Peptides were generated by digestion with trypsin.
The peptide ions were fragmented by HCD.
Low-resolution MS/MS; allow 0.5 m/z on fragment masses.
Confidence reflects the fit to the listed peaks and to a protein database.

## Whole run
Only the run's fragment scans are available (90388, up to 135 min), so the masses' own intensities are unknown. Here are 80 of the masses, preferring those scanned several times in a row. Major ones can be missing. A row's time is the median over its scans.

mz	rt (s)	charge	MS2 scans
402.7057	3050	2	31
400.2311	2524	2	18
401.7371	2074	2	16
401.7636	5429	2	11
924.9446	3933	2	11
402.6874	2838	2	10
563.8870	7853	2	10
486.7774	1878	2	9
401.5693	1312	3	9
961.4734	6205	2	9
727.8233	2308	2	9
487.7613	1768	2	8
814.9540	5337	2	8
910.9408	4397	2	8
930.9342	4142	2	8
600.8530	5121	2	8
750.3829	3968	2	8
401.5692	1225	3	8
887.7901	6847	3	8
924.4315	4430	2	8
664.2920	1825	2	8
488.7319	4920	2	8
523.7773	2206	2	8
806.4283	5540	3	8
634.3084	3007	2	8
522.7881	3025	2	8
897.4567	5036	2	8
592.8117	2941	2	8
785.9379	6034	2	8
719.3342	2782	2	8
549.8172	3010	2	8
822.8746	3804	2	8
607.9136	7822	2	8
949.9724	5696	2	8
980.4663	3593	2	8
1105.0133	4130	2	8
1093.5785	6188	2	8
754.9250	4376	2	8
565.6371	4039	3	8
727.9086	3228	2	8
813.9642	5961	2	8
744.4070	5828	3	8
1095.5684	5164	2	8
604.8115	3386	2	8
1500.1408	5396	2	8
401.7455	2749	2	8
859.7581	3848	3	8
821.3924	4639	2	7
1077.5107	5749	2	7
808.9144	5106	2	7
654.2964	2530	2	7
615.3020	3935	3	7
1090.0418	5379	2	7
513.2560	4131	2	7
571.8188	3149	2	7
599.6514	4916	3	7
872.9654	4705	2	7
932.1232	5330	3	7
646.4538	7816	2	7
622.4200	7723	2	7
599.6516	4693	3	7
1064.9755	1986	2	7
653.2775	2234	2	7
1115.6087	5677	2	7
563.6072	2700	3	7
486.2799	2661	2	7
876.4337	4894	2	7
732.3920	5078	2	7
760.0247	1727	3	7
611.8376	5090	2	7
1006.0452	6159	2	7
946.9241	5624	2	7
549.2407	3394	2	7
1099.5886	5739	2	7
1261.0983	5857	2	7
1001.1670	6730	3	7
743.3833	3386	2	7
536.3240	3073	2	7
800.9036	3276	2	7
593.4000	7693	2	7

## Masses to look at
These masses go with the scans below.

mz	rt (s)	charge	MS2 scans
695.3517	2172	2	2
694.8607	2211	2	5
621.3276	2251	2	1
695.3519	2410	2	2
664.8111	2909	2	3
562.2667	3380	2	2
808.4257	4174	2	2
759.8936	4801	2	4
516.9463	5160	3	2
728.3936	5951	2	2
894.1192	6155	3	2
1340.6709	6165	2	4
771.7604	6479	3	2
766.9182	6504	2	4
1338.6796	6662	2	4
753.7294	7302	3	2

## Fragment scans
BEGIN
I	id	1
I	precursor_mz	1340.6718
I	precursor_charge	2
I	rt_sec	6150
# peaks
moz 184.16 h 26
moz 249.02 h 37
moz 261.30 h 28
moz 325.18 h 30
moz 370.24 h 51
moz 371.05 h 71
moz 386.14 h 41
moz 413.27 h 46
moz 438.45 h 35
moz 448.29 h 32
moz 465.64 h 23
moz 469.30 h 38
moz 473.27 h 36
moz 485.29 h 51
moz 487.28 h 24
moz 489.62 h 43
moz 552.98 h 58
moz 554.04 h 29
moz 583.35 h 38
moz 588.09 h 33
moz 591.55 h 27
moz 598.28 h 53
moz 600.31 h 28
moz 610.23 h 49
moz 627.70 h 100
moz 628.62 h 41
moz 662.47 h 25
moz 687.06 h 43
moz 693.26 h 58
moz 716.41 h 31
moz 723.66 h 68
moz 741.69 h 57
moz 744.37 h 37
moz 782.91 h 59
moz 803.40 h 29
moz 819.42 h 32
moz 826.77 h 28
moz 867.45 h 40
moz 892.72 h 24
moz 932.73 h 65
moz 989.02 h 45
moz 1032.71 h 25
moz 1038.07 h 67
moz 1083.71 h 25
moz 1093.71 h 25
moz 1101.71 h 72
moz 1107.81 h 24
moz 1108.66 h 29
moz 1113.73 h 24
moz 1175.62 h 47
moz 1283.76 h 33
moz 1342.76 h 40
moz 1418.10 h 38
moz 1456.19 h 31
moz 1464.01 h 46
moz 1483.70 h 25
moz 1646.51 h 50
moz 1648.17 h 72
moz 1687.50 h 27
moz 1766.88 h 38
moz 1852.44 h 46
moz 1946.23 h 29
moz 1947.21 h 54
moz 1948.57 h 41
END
Annotation: 261.30 -> y2 | 627.70 -> y6 | 741.69 -> y8 | 1101.71 -> y11 | 1946.23 -> y19 | 487.28 -> b5 | 723.66 -> y8-H2O | 1083.71 -> y11-H2O | 370.24 -> b4-H2O | 628.62 -> y6 M+1
Call: ANTTVTFPSQGDNFVFNVGGPVGLNK
Certainty: 90%

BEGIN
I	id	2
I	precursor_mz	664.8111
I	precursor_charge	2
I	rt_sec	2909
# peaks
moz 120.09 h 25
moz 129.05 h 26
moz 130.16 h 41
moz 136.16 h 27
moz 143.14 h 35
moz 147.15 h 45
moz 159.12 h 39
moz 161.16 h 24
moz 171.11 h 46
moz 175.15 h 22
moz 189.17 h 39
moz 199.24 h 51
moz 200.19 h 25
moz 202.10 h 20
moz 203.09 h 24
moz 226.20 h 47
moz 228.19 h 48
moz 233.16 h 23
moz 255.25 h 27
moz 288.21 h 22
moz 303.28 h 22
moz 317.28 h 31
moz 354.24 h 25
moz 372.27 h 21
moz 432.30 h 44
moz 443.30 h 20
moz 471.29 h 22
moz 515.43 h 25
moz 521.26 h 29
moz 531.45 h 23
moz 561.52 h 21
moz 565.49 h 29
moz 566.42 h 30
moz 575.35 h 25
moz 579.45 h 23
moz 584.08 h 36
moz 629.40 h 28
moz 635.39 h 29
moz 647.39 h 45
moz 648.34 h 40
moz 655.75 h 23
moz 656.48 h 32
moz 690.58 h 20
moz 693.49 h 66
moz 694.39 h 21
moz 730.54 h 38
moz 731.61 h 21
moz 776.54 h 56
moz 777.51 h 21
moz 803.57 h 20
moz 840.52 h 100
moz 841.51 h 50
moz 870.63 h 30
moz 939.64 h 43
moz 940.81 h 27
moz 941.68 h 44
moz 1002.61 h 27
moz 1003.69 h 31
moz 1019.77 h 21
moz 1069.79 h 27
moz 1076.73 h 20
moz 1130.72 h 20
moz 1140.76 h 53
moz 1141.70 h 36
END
Annotation: 147.15 -> y1 | 317.28 -> y3 | 432.30 -> y4 | 579.45 -> y5 | 693.49 -> y6 | 840.52 -> y7 | 939.64 -> y8 | 1140.76 -> y11 | 189.17 -> b2 | 303.28 -> b4 | 171.11 -> b2-H2O | 228.19 -> b3-H2O | 372.27 -> b5-H2O | 471.29 -> b6-H2O | 161.16 -> a2 | 655.75 -> prec-H2O 2+ | 120.09 -> immonium F | 694.39 -> y6 M+1 | 841.51 -> y7 M+1 | 940.81 -> y8 M+1 | 1141.70 -> y11 M+1
Call: STGGSVFNM[Oxidation]N[Deamidated]GIK
Certainty: 95%

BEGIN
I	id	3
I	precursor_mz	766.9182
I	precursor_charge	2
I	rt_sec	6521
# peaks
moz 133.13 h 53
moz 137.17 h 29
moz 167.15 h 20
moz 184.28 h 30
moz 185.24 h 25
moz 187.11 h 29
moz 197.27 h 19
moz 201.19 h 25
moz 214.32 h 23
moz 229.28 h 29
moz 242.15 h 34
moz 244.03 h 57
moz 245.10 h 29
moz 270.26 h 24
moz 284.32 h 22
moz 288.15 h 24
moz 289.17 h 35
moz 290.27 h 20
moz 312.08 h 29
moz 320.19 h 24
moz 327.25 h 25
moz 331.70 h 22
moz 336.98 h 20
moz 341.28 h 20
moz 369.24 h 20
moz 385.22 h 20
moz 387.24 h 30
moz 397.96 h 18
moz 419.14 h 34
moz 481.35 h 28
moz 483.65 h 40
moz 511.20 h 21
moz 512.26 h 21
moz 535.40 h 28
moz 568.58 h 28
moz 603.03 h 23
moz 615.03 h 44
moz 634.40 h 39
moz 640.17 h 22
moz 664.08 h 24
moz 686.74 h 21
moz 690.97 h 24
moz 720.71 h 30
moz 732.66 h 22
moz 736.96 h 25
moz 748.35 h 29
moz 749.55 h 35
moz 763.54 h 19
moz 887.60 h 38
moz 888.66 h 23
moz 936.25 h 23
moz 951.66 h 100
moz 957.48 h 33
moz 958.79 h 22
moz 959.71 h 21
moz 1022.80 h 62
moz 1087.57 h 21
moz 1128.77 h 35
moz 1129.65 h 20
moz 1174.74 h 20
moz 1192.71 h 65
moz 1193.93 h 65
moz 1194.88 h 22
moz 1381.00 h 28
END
Annotation: 288.15 -> y2 | 419.14 -> y3 | 634.40 -> y6 | 951.66 -> y9 | 1022.80 -> y10 | 568.58 -> y11 2+ | 1192.71 -> y12 | 242.15 -> b3 | 341.28 -> b4 | 511.20 -> b6 | 270.26 -> y2-H2O | 1174.74 -> y12-H2O | 214.32 -> a3
Call: AGLVGLAGM[Oxidation]IGSAMLR
Certainty: 95%

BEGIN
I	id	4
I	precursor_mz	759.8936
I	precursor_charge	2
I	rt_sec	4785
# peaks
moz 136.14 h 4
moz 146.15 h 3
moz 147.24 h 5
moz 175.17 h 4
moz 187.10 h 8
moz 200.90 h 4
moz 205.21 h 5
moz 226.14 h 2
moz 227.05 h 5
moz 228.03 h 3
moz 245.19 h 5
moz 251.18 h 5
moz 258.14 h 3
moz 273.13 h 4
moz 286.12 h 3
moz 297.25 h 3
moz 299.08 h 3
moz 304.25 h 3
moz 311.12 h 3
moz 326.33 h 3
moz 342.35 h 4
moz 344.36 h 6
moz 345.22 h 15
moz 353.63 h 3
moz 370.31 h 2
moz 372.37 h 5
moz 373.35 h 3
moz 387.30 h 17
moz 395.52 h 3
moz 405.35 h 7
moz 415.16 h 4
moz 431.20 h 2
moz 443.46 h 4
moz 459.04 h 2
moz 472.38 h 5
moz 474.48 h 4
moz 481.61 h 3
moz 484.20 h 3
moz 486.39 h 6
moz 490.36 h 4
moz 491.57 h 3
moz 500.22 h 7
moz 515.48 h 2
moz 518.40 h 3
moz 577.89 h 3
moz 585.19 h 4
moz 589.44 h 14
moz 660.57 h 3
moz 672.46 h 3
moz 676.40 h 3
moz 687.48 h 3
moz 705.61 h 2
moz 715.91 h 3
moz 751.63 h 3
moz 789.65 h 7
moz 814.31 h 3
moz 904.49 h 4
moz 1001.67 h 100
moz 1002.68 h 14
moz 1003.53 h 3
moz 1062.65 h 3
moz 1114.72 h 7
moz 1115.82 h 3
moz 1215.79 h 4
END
Annotation: 175.17 -> y1 | 589.44 -> y5 | 660.57 -> y6 | 789.65 -> y7 | 904.49 -> y8 | 1001.67 -> y9 | 1114.72 -> y10 | 1215.79 -> y11 | 205.21 -> b2 | 304.25 -> b3 | 405.35 -> b4 | 372.37 -> y3-NH3 | 187.10 -> b2-H2O | 387.30 -> b4-H2O | 490.36 -> a5 | 1002.68 -> y9 M+1 | 1115.82 -> y10 M+1
Call: FGVTIPDEAAETIR
Certainty: 99%

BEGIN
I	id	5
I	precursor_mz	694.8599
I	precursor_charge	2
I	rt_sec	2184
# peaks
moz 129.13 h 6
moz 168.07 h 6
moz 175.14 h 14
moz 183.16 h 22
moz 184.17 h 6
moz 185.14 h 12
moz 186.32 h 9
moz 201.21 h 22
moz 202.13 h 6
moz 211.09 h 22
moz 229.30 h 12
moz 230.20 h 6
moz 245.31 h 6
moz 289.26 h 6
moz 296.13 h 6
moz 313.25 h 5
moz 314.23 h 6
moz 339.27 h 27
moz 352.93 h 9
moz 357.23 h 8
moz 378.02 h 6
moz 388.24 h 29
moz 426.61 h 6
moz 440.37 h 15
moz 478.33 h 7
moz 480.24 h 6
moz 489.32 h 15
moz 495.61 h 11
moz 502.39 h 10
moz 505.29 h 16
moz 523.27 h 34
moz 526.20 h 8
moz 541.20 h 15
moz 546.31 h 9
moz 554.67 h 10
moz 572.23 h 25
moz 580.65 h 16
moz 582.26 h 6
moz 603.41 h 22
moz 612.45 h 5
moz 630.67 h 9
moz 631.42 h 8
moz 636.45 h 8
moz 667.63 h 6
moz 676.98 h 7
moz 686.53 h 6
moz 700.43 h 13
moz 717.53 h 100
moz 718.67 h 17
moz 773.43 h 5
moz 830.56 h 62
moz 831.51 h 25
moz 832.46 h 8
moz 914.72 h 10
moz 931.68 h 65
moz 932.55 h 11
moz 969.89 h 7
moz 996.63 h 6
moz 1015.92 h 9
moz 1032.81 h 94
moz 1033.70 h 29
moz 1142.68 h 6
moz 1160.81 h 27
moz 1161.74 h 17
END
Annotation: 175.14 -> y1 | 289.26 -> y2 | 388.24 -> y3 | 489.32 -> y4 | 603.41 -> y5 | 717.53 -> y6 | 830.56 -> y7 | 931.68 -> y8 | 1032.81 -> y9 | 1160.81 -> y10 | 630.67 -> y11 2+ | 229.30 -> b2 | 357.23 -> b3 | 700.43 -> y6-NH3 | 1142.68 -> y10-H2O | 211.09 -> b2-H2O | 339.27 -> b3-H2O | 440.37 -> b4-H2O | 541.20 -> b5-H2O | 201.21 -> a2 | 718.67 -> y6 M+1 | 831.51 -> y7 M+1 | 932.55 -> y8 M+1 | 1033.70 -> y9 M+1 | 1161.74 -> y10 M+1
Call: EVQTTINNTVNR
Certainty: 99%

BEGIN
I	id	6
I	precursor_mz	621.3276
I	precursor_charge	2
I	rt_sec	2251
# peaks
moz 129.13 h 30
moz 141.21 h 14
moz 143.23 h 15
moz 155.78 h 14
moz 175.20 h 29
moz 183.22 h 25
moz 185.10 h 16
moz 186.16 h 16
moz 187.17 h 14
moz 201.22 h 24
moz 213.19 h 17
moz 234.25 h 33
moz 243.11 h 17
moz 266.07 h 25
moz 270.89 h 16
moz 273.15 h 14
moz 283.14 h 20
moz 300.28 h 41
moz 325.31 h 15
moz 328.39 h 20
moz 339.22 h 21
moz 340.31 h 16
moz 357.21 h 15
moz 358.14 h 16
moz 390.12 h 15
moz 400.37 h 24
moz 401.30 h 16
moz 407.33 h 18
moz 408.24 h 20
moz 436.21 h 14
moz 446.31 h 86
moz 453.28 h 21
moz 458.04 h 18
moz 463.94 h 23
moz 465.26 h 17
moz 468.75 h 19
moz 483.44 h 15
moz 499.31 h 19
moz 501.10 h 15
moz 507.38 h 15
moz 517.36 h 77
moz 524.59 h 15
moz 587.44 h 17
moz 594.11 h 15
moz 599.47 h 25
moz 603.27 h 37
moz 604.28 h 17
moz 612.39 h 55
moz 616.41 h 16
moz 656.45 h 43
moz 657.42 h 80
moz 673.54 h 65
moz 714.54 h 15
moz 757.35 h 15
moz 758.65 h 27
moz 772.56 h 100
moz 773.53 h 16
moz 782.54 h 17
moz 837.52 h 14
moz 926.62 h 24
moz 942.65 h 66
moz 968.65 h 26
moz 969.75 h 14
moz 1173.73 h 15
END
Annotation: 234.25 -> y2 | 446.31 -> y4 | 517.36 -> y5 | 616.41 -> y6 | 673.54 -> y7 | 772.56 -> y8 | 942.65 -> y10 | 300.28 -> b3 | 357.21 -> b4 | 129.13 -> y1-H2O | 656.45 -> y7-NH3 | 283.14 -> b3-NH3 | 339.22 -> b4-H2O | 453.28 -> b5-NH3 | 612.39 -> prec-H2O 2+ | 773.53 -> y8 M+1
Call: NGQGIVGVAPDSK
Certainty: 99%

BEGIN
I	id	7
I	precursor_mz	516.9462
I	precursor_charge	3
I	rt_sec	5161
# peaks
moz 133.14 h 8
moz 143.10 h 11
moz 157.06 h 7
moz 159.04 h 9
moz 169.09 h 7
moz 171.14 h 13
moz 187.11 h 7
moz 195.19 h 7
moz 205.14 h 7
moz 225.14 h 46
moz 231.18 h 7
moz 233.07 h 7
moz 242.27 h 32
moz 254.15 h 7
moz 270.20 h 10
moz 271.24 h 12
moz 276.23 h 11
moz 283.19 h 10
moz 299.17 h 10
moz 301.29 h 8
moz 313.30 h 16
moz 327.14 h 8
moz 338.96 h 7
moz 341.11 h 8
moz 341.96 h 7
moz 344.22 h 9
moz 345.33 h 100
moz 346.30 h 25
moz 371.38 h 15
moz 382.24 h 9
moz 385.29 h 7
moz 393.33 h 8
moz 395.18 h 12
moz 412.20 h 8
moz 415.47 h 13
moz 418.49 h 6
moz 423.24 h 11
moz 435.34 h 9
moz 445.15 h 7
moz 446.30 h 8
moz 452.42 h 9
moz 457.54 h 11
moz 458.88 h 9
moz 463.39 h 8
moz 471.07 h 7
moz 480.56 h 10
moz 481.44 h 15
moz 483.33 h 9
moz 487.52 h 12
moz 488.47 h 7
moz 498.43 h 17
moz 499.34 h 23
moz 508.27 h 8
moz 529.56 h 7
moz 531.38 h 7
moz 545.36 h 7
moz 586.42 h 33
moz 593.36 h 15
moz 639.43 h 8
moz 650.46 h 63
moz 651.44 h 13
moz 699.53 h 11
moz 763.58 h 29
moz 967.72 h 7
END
Compared with scan 3, this peptide measures about 15.99 Da heavier. The peaks in common include that scan's b3. Moved by the same mass: that scan's y3 to 435.34, y6 to 650.46, y9 to 967.72.
Annotation: 435.34 -> y3 | 593.36 -> y5 | 650.46 -> y6 | 763.58 -> y7 | 967.72 -> y9 | 242.27 -> b3 | 639.43 -> b8 | 270.20 -> y2-H2O | 271.24 -> y2-NH3 | 313.30 -> a4 | 651.44 -> y6 M+1
Call: AGLVGLAGM[Oxidation]IGSAM[Oxidation]LR
Certainty: 99%

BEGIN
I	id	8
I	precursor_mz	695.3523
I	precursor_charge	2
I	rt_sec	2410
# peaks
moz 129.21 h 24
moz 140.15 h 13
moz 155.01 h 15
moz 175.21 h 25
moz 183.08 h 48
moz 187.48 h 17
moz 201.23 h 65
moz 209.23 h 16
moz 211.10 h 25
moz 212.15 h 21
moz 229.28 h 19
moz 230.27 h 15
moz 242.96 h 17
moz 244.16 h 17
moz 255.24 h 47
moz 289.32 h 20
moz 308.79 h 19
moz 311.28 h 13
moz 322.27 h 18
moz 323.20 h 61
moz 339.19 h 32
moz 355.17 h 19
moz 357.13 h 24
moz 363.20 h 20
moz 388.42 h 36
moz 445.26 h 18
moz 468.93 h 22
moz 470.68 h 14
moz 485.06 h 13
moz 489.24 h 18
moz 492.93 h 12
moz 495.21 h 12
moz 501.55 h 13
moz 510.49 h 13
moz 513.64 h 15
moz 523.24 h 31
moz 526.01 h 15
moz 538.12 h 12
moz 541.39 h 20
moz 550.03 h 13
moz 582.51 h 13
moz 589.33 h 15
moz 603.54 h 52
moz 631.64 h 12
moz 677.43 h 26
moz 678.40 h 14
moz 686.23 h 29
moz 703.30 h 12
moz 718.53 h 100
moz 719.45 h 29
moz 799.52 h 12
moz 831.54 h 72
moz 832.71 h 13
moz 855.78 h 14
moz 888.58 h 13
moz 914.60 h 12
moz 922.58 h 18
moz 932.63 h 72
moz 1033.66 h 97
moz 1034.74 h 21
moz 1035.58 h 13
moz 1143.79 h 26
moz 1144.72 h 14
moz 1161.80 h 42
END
Against scan 5, this peptide measures about 0.98 Da heavier. The peaks in common include that scan's b2, b3, y1, y2, y3, y4 and y5.
Annotation: 175.21 -> y1 | 289.32 -> y2 | 388.42 -> y3 | 489.24 -> y4 | 603.54 -> y5 | 718.53 -> y6 | 831.54 -> y7 | 932.63 -> y8 | 1033.66 -> y9 | 1161.80 -> y10 | 229.28 -> b2 | 357.13 -> b3 | 914.60 -> y8-H2O | 1143.79 -> y10-H2O | 211.10 -> b2-H2O | 339.19 -> b3-H2O | 541.39 -> b5-H2O | 201.23 -> a2 | 719.45 -> y6 M+1 | 832.71 -> y7 M+1 | 1034.74 -> y9 M+1 | 1144.72 -> y10-H2O M+1
Call: EVQTTIN[Deamidated]NTVNR
Certainty: 95%

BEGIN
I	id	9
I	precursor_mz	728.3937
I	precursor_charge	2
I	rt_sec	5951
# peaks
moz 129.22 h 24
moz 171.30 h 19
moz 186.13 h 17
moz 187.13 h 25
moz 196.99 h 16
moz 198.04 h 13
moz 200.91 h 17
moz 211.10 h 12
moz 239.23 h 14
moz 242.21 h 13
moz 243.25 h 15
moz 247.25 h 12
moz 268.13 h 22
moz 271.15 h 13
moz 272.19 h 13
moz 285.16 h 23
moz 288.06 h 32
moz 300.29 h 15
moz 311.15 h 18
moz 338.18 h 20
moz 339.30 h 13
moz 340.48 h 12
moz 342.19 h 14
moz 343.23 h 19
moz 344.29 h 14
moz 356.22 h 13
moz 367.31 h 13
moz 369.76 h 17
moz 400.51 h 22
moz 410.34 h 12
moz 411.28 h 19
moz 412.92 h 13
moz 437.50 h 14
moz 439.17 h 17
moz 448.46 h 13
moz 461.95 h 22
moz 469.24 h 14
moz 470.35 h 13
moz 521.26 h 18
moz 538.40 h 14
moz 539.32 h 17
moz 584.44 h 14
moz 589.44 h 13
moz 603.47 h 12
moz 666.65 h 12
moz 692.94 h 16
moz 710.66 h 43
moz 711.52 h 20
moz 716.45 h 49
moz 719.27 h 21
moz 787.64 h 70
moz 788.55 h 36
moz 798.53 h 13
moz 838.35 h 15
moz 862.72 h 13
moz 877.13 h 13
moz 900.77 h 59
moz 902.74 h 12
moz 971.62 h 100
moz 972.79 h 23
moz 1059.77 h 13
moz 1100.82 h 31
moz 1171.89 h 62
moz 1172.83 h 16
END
Annotation: 288.06 -> y2 | 716.45 -> y6 | 787.64 -> y7 | 900.77 -> y8 | 971.62 -> y9 | 1100.82 -> y10 | 1171.89 -> y11 | 186.13 -> b2 | 285.16 -> b3 | 356.22 -> b4 | 268.13 -> b3-NH3 | 338.18 -> b4-H2O | 538.40 -> b6-H2O | 539.32 -> b6-NH3 | 788.55 -> y7 M+1 | 972.79 -> y9 M+1 | 1172.83 -> y11 M+1
Call: QGVAEALAGLEELR
Certainty: 99%

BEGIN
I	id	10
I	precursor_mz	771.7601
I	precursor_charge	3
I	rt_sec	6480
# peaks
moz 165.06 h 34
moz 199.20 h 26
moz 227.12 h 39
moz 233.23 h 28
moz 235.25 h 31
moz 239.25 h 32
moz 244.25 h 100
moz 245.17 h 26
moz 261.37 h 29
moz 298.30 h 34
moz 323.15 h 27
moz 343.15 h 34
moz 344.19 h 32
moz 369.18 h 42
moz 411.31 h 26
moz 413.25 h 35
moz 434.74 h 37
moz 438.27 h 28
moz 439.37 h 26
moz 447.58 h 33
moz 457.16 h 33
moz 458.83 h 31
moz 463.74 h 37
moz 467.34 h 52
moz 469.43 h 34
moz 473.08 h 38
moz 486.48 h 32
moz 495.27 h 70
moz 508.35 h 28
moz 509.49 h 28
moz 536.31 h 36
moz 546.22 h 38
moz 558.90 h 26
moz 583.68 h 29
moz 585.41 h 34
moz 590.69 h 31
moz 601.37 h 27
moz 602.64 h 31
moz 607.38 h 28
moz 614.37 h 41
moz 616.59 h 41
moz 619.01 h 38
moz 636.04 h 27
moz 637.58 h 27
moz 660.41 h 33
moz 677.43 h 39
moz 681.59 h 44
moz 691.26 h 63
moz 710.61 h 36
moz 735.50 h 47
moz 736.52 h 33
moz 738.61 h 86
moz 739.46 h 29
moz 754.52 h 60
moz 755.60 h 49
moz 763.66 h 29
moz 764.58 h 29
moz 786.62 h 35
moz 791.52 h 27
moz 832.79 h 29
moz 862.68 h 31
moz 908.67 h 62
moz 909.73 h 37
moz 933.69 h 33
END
Annotation: 244.25 -> y2 | 343.15 -> y3 | 681.59 -> y7 | 738.61 -> y8 | 908.67 -> y10 | 691.26 -> y14 2+ | 261.37 -> b2 | 536.31 -> b5 | 763.66 -> b8 | 862.68 -> b9 | 933.69 -> b10 | 508.35 -> a5 | 607.38 -> a6 | 233.23 -> a2 or b4 2+ | 739.46 -> y8 M+1 | 909.73 -> y10 M+1
Call: FIGFAVAGVAPEVM[Oxidation]GIGPVAAVPK
Certainty: 90%

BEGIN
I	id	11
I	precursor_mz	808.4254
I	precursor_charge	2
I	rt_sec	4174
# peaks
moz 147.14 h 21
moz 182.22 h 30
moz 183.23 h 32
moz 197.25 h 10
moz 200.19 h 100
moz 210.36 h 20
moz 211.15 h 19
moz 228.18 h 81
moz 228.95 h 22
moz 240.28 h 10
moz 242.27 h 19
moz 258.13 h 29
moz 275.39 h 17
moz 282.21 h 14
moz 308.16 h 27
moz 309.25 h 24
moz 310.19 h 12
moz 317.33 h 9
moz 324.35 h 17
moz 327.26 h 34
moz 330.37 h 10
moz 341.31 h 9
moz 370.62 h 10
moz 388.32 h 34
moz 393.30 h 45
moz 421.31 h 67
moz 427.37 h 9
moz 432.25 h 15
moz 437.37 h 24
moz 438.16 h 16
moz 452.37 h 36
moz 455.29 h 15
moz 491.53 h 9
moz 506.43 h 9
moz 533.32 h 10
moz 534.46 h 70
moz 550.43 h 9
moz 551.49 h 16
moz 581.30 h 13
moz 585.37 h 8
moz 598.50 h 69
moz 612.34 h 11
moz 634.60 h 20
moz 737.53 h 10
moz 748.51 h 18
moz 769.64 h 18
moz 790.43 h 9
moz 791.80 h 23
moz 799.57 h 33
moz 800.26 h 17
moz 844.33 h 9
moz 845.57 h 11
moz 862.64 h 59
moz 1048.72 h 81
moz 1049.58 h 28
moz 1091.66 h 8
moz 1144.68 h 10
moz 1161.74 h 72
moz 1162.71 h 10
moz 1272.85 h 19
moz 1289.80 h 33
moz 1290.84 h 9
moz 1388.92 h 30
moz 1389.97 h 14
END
Annotation: 147.14 -> y1 | 317.33 -> y3 | 432.25 -> y4 | 533.32 -> y5 | 634.60 -> y6 | 748.51 -> y7 | 862.64 -> y8 | 1048.72 -> y9 | 1161.74 -> y10 | 1289.80 -> y11 | 1388.92 -> y12 | 228.18 -> b2 | 327.26 -> b3 | 455.29 -> b4 | 845.57 -> y8-NH3 | 1144.68 -> y10-NH3 | 1272.85 -> y11-NH3 | 210.36 -> b2-H2O | 437.37 -> b4-H2O | 550.43 -> b5-H2O | 551.49 -> b5-NH3 | 737.53 -> b6-NH3 | 200.19 -> a2 | 427.37 -> a4 | 799.57 -> prec-H2O 2+ | 1049.58 -> y9 M+1 | 1162.71 -> y10 M+1 | 1290.84 -> y11 M+1 | 1389.97 -> y12 M+1
Call: QVVQLWNNTTDAVK
Certainty: 99%

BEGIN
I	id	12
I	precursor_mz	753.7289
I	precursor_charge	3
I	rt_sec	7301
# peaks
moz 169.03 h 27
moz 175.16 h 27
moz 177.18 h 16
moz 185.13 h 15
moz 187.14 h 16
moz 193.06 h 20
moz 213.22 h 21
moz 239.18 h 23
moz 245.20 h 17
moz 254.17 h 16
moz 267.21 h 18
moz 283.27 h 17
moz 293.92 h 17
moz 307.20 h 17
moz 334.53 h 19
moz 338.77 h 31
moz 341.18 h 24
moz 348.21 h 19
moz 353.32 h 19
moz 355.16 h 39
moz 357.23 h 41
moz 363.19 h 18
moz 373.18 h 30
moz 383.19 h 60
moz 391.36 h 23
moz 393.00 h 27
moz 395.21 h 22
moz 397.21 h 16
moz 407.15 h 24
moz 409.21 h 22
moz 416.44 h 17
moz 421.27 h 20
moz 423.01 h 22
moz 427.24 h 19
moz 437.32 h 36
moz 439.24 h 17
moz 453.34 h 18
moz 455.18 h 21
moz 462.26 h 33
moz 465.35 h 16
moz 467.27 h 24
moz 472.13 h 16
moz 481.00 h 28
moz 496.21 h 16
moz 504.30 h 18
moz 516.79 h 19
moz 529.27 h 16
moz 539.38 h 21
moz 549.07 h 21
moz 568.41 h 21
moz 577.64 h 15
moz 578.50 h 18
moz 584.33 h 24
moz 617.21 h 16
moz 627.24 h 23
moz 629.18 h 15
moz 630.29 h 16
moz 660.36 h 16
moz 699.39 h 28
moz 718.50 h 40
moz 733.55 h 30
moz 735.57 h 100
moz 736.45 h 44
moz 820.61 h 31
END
Annotation: 338.77 -> y6 2+ | 733.55 -> y7 | 820.61 -> y8 | 373.18 -> b4
Call: DVSAVDLGVTAAGAVLSGVSDEVK
Certainty: 90%

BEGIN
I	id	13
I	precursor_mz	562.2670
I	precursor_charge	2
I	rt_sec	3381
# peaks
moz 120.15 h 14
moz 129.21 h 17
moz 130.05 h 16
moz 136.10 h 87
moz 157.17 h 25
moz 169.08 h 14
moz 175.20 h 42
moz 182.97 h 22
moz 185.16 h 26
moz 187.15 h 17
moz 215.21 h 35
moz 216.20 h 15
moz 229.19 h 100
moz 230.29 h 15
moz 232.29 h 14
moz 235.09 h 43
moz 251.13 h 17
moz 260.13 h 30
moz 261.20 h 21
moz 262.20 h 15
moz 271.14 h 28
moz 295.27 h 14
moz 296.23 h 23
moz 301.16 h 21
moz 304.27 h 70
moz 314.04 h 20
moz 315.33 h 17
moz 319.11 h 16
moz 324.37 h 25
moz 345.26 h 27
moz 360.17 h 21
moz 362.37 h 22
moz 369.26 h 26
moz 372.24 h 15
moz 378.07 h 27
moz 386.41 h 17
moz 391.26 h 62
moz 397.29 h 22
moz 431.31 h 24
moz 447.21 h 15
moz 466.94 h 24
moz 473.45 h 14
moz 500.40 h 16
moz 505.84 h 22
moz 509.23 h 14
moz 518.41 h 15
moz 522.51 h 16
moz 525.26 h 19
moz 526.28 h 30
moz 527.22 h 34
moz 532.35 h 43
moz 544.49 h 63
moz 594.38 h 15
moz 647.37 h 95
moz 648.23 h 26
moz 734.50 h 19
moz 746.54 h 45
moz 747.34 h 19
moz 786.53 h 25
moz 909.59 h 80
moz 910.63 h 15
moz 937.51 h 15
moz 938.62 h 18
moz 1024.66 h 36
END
Annotation: 175.20 -> y1 | 304.27 -> y2 | 532.35 -> y4 | 647.37 -> y5 | 324.37 -> y5 2+ | 746.54 -> y6 | 909.59 -> y7 | 1024.66 -> y8 | 215.21 -> b2 | 157.17 -> y1-H2O | 360.17 -> b3-H2O | 187.15 -> a2 | 136.10 -> immonium Y | 648.23 -> y5 M+1 | 910.63 -> y7 M+1
Call: VDYVDLDER
Certainty: 99%

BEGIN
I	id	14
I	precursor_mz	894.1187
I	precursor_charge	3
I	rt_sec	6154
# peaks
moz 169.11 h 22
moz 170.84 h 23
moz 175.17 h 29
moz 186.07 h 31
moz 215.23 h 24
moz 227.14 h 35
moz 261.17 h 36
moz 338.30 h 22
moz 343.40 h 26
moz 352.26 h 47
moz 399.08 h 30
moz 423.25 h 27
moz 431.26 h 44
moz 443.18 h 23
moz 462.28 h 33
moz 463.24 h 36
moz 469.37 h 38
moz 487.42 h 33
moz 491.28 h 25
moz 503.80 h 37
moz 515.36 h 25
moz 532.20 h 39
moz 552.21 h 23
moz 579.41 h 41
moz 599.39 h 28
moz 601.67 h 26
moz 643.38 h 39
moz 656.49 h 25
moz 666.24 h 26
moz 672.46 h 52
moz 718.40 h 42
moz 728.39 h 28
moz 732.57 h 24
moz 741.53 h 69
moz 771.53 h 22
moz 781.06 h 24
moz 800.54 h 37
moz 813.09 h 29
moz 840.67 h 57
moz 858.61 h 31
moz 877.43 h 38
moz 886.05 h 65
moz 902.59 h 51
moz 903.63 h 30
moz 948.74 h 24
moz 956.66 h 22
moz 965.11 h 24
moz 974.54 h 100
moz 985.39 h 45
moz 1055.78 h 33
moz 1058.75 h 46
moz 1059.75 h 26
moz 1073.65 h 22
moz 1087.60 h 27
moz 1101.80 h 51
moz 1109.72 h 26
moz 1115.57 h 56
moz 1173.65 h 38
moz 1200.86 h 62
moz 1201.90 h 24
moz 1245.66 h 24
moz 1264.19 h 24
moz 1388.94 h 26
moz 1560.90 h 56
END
The same neutral mass as scan 1, in a different charge state and at about the same time. Shared peaks include scan 1's b5, y2, y8 and y11.
Annotation: 261.17 -> y2 | 431.26 -> y4 | 741.53 -> y8 | 840.67 -> y9 | 1101.80 -> y11 | 1200.86 -> y12 | 186.07 -> b2 | 487.42 -> b5 | 169.11 -> b2-NH3 | 469.37 -> b5-H2O | 1087.60 -> b11-NH3 | 1201.90 -> y12 M+1
Call: ANTTVTFPSQGDNFVFNVGGPVGLNK
Certainty: 90%

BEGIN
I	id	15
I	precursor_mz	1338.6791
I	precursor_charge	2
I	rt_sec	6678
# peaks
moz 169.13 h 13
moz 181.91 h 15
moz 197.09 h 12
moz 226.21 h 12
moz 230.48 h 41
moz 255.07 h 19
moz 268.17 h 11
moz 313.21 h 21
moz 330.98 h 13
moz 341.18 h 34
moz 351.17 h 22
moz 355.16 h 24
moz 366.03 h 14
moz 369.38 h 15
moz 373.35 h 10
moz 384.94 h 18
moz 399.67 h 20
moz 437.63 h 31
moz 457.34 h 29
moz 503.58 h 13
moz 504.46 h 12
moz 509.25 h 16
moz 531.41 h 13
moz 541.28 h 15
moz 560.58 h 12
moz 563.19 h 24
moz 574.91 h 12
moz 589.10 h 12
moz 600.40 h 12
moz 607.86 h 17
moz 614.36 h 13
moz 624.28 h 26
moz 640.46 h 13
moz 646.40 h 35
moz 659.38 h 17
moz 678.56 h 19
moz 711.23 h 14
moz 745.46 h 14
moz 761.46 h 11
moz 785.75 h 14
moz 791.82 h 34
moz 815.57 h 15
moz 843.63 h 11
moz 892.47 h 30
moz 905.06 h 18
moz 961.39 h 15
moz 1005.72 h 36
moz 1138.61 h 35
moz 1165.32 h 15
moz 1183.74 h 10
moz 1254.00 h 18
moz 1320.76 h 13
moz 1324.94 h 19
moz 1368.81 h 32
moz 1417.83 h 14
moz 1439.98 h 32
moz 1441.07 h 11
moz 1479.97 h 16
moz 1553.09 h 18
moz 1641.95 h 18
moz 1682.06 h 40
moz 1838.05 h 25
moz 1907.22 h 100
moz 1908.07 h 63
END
Annotation: 373.35 -> y3 | 531.41 -> y5 | 678.56 -> y6 | 791.82 -> y7 | 1254.00 -> y11 | 1368.81 -> y12 | 1439.98 -> y13 | 1553.09 -> y14 | 1682.06 -> y15 | 1907.22 -> y17 | 230.48 -> b2 | 1441.07 -> y13 M+1 | 1908.07 -> y17 M+1
Call: TQTAPVATPQELAN[Deamidated]YDAIIFGTPTR
Certainty: 95%

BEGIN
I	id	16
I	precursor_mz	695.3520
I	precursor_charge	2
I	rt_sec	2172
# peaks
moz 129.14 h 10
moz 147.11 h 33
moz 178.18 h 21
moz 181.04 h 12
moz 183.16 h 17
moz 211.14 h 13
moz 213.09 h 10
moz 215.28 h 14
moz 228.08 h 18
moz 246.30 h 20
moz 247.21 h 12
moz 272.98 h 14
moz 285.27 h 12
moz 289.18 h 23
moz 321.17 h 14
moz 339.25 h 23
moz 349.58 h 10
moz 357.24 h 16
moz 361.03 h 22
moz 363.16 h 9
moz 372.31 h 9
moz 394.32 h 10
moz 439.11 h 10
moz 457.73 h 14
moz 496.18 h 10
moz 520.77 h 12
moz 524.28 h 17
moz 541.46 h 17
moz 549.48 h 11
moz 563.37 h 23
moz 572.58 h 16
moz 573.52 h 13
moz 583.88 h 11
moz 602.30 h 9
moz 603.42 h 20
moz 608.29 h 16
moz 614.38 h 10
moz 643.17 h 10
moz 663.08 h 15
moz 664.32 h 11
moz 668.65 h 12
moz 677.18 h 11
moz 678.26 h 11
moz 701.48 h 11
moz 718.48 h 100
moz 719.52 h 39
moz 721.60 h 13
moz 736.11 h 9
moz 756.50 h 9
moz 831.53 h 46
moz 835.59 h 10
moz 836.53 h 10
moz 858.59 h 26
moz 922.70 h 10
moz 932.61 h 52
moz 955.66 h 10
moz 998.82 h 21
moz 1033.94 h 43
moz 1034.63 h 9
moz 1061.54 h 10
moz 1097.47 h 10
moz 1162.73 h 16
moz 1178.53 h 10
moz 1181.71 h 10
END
Same precursor as scan 8, but 4 min earlier. The peaks in common include scan 8's b3, y2, y5, y6, y7 and y8.
Annotation: 289.18 -> y2 | 603.42 -> y5 | 718.48 -> y6 | 831.53 -> y7 | 932.61 -> y8 | 357.24 -> b3 | 211.14 -> b2-H2O | 339.25 -> b3-H2O | 719.52 -> y6 M+1
Call: EVQTTIN[Deamidated]NTVNR
Certainty: 95%

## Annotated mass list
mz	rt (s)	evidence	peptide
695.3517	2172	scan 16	EVQTTIN[Deamidated]NTVNR
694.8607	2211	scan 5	EVQTTINNTVNR
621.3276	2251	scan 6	NGQGIVGVAPDSK
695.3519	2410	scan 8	EVQTTIN[Deamidated]NTVNR
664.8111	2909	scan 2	STGGSVFNM[Oxidation]N[Deamidated]GIK
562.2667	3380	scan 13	VDYVDLDER
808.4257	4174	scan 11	QVVQLWNNTTDAVK
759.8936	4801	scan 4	FGVTIPDEAAETIR
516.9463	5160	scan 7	AGLVGLAGM[Oxidation]IGSAM[Oxidation]LR
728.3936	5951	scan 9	QGVAEALAGLEELR
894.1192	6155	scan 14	ANTTVTFPSQGDNFVFNVGGPVGLNK
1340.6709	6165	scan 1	ANTTVTFPSQGDNFVFNVGGPVGLNK
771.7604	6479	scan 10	FIGFAVAGVAPEVM[Oxidation]GIGPVAAVPK
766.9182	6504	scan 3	AGLVGLAGM[Oxidation]IGSAMLR
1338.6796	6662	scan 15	TQTAPVATPQELAN[Deamidated]YDAIIFGTPTR
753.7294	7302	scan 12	DVSAVDLGVTAAGAVLSGVSDEVK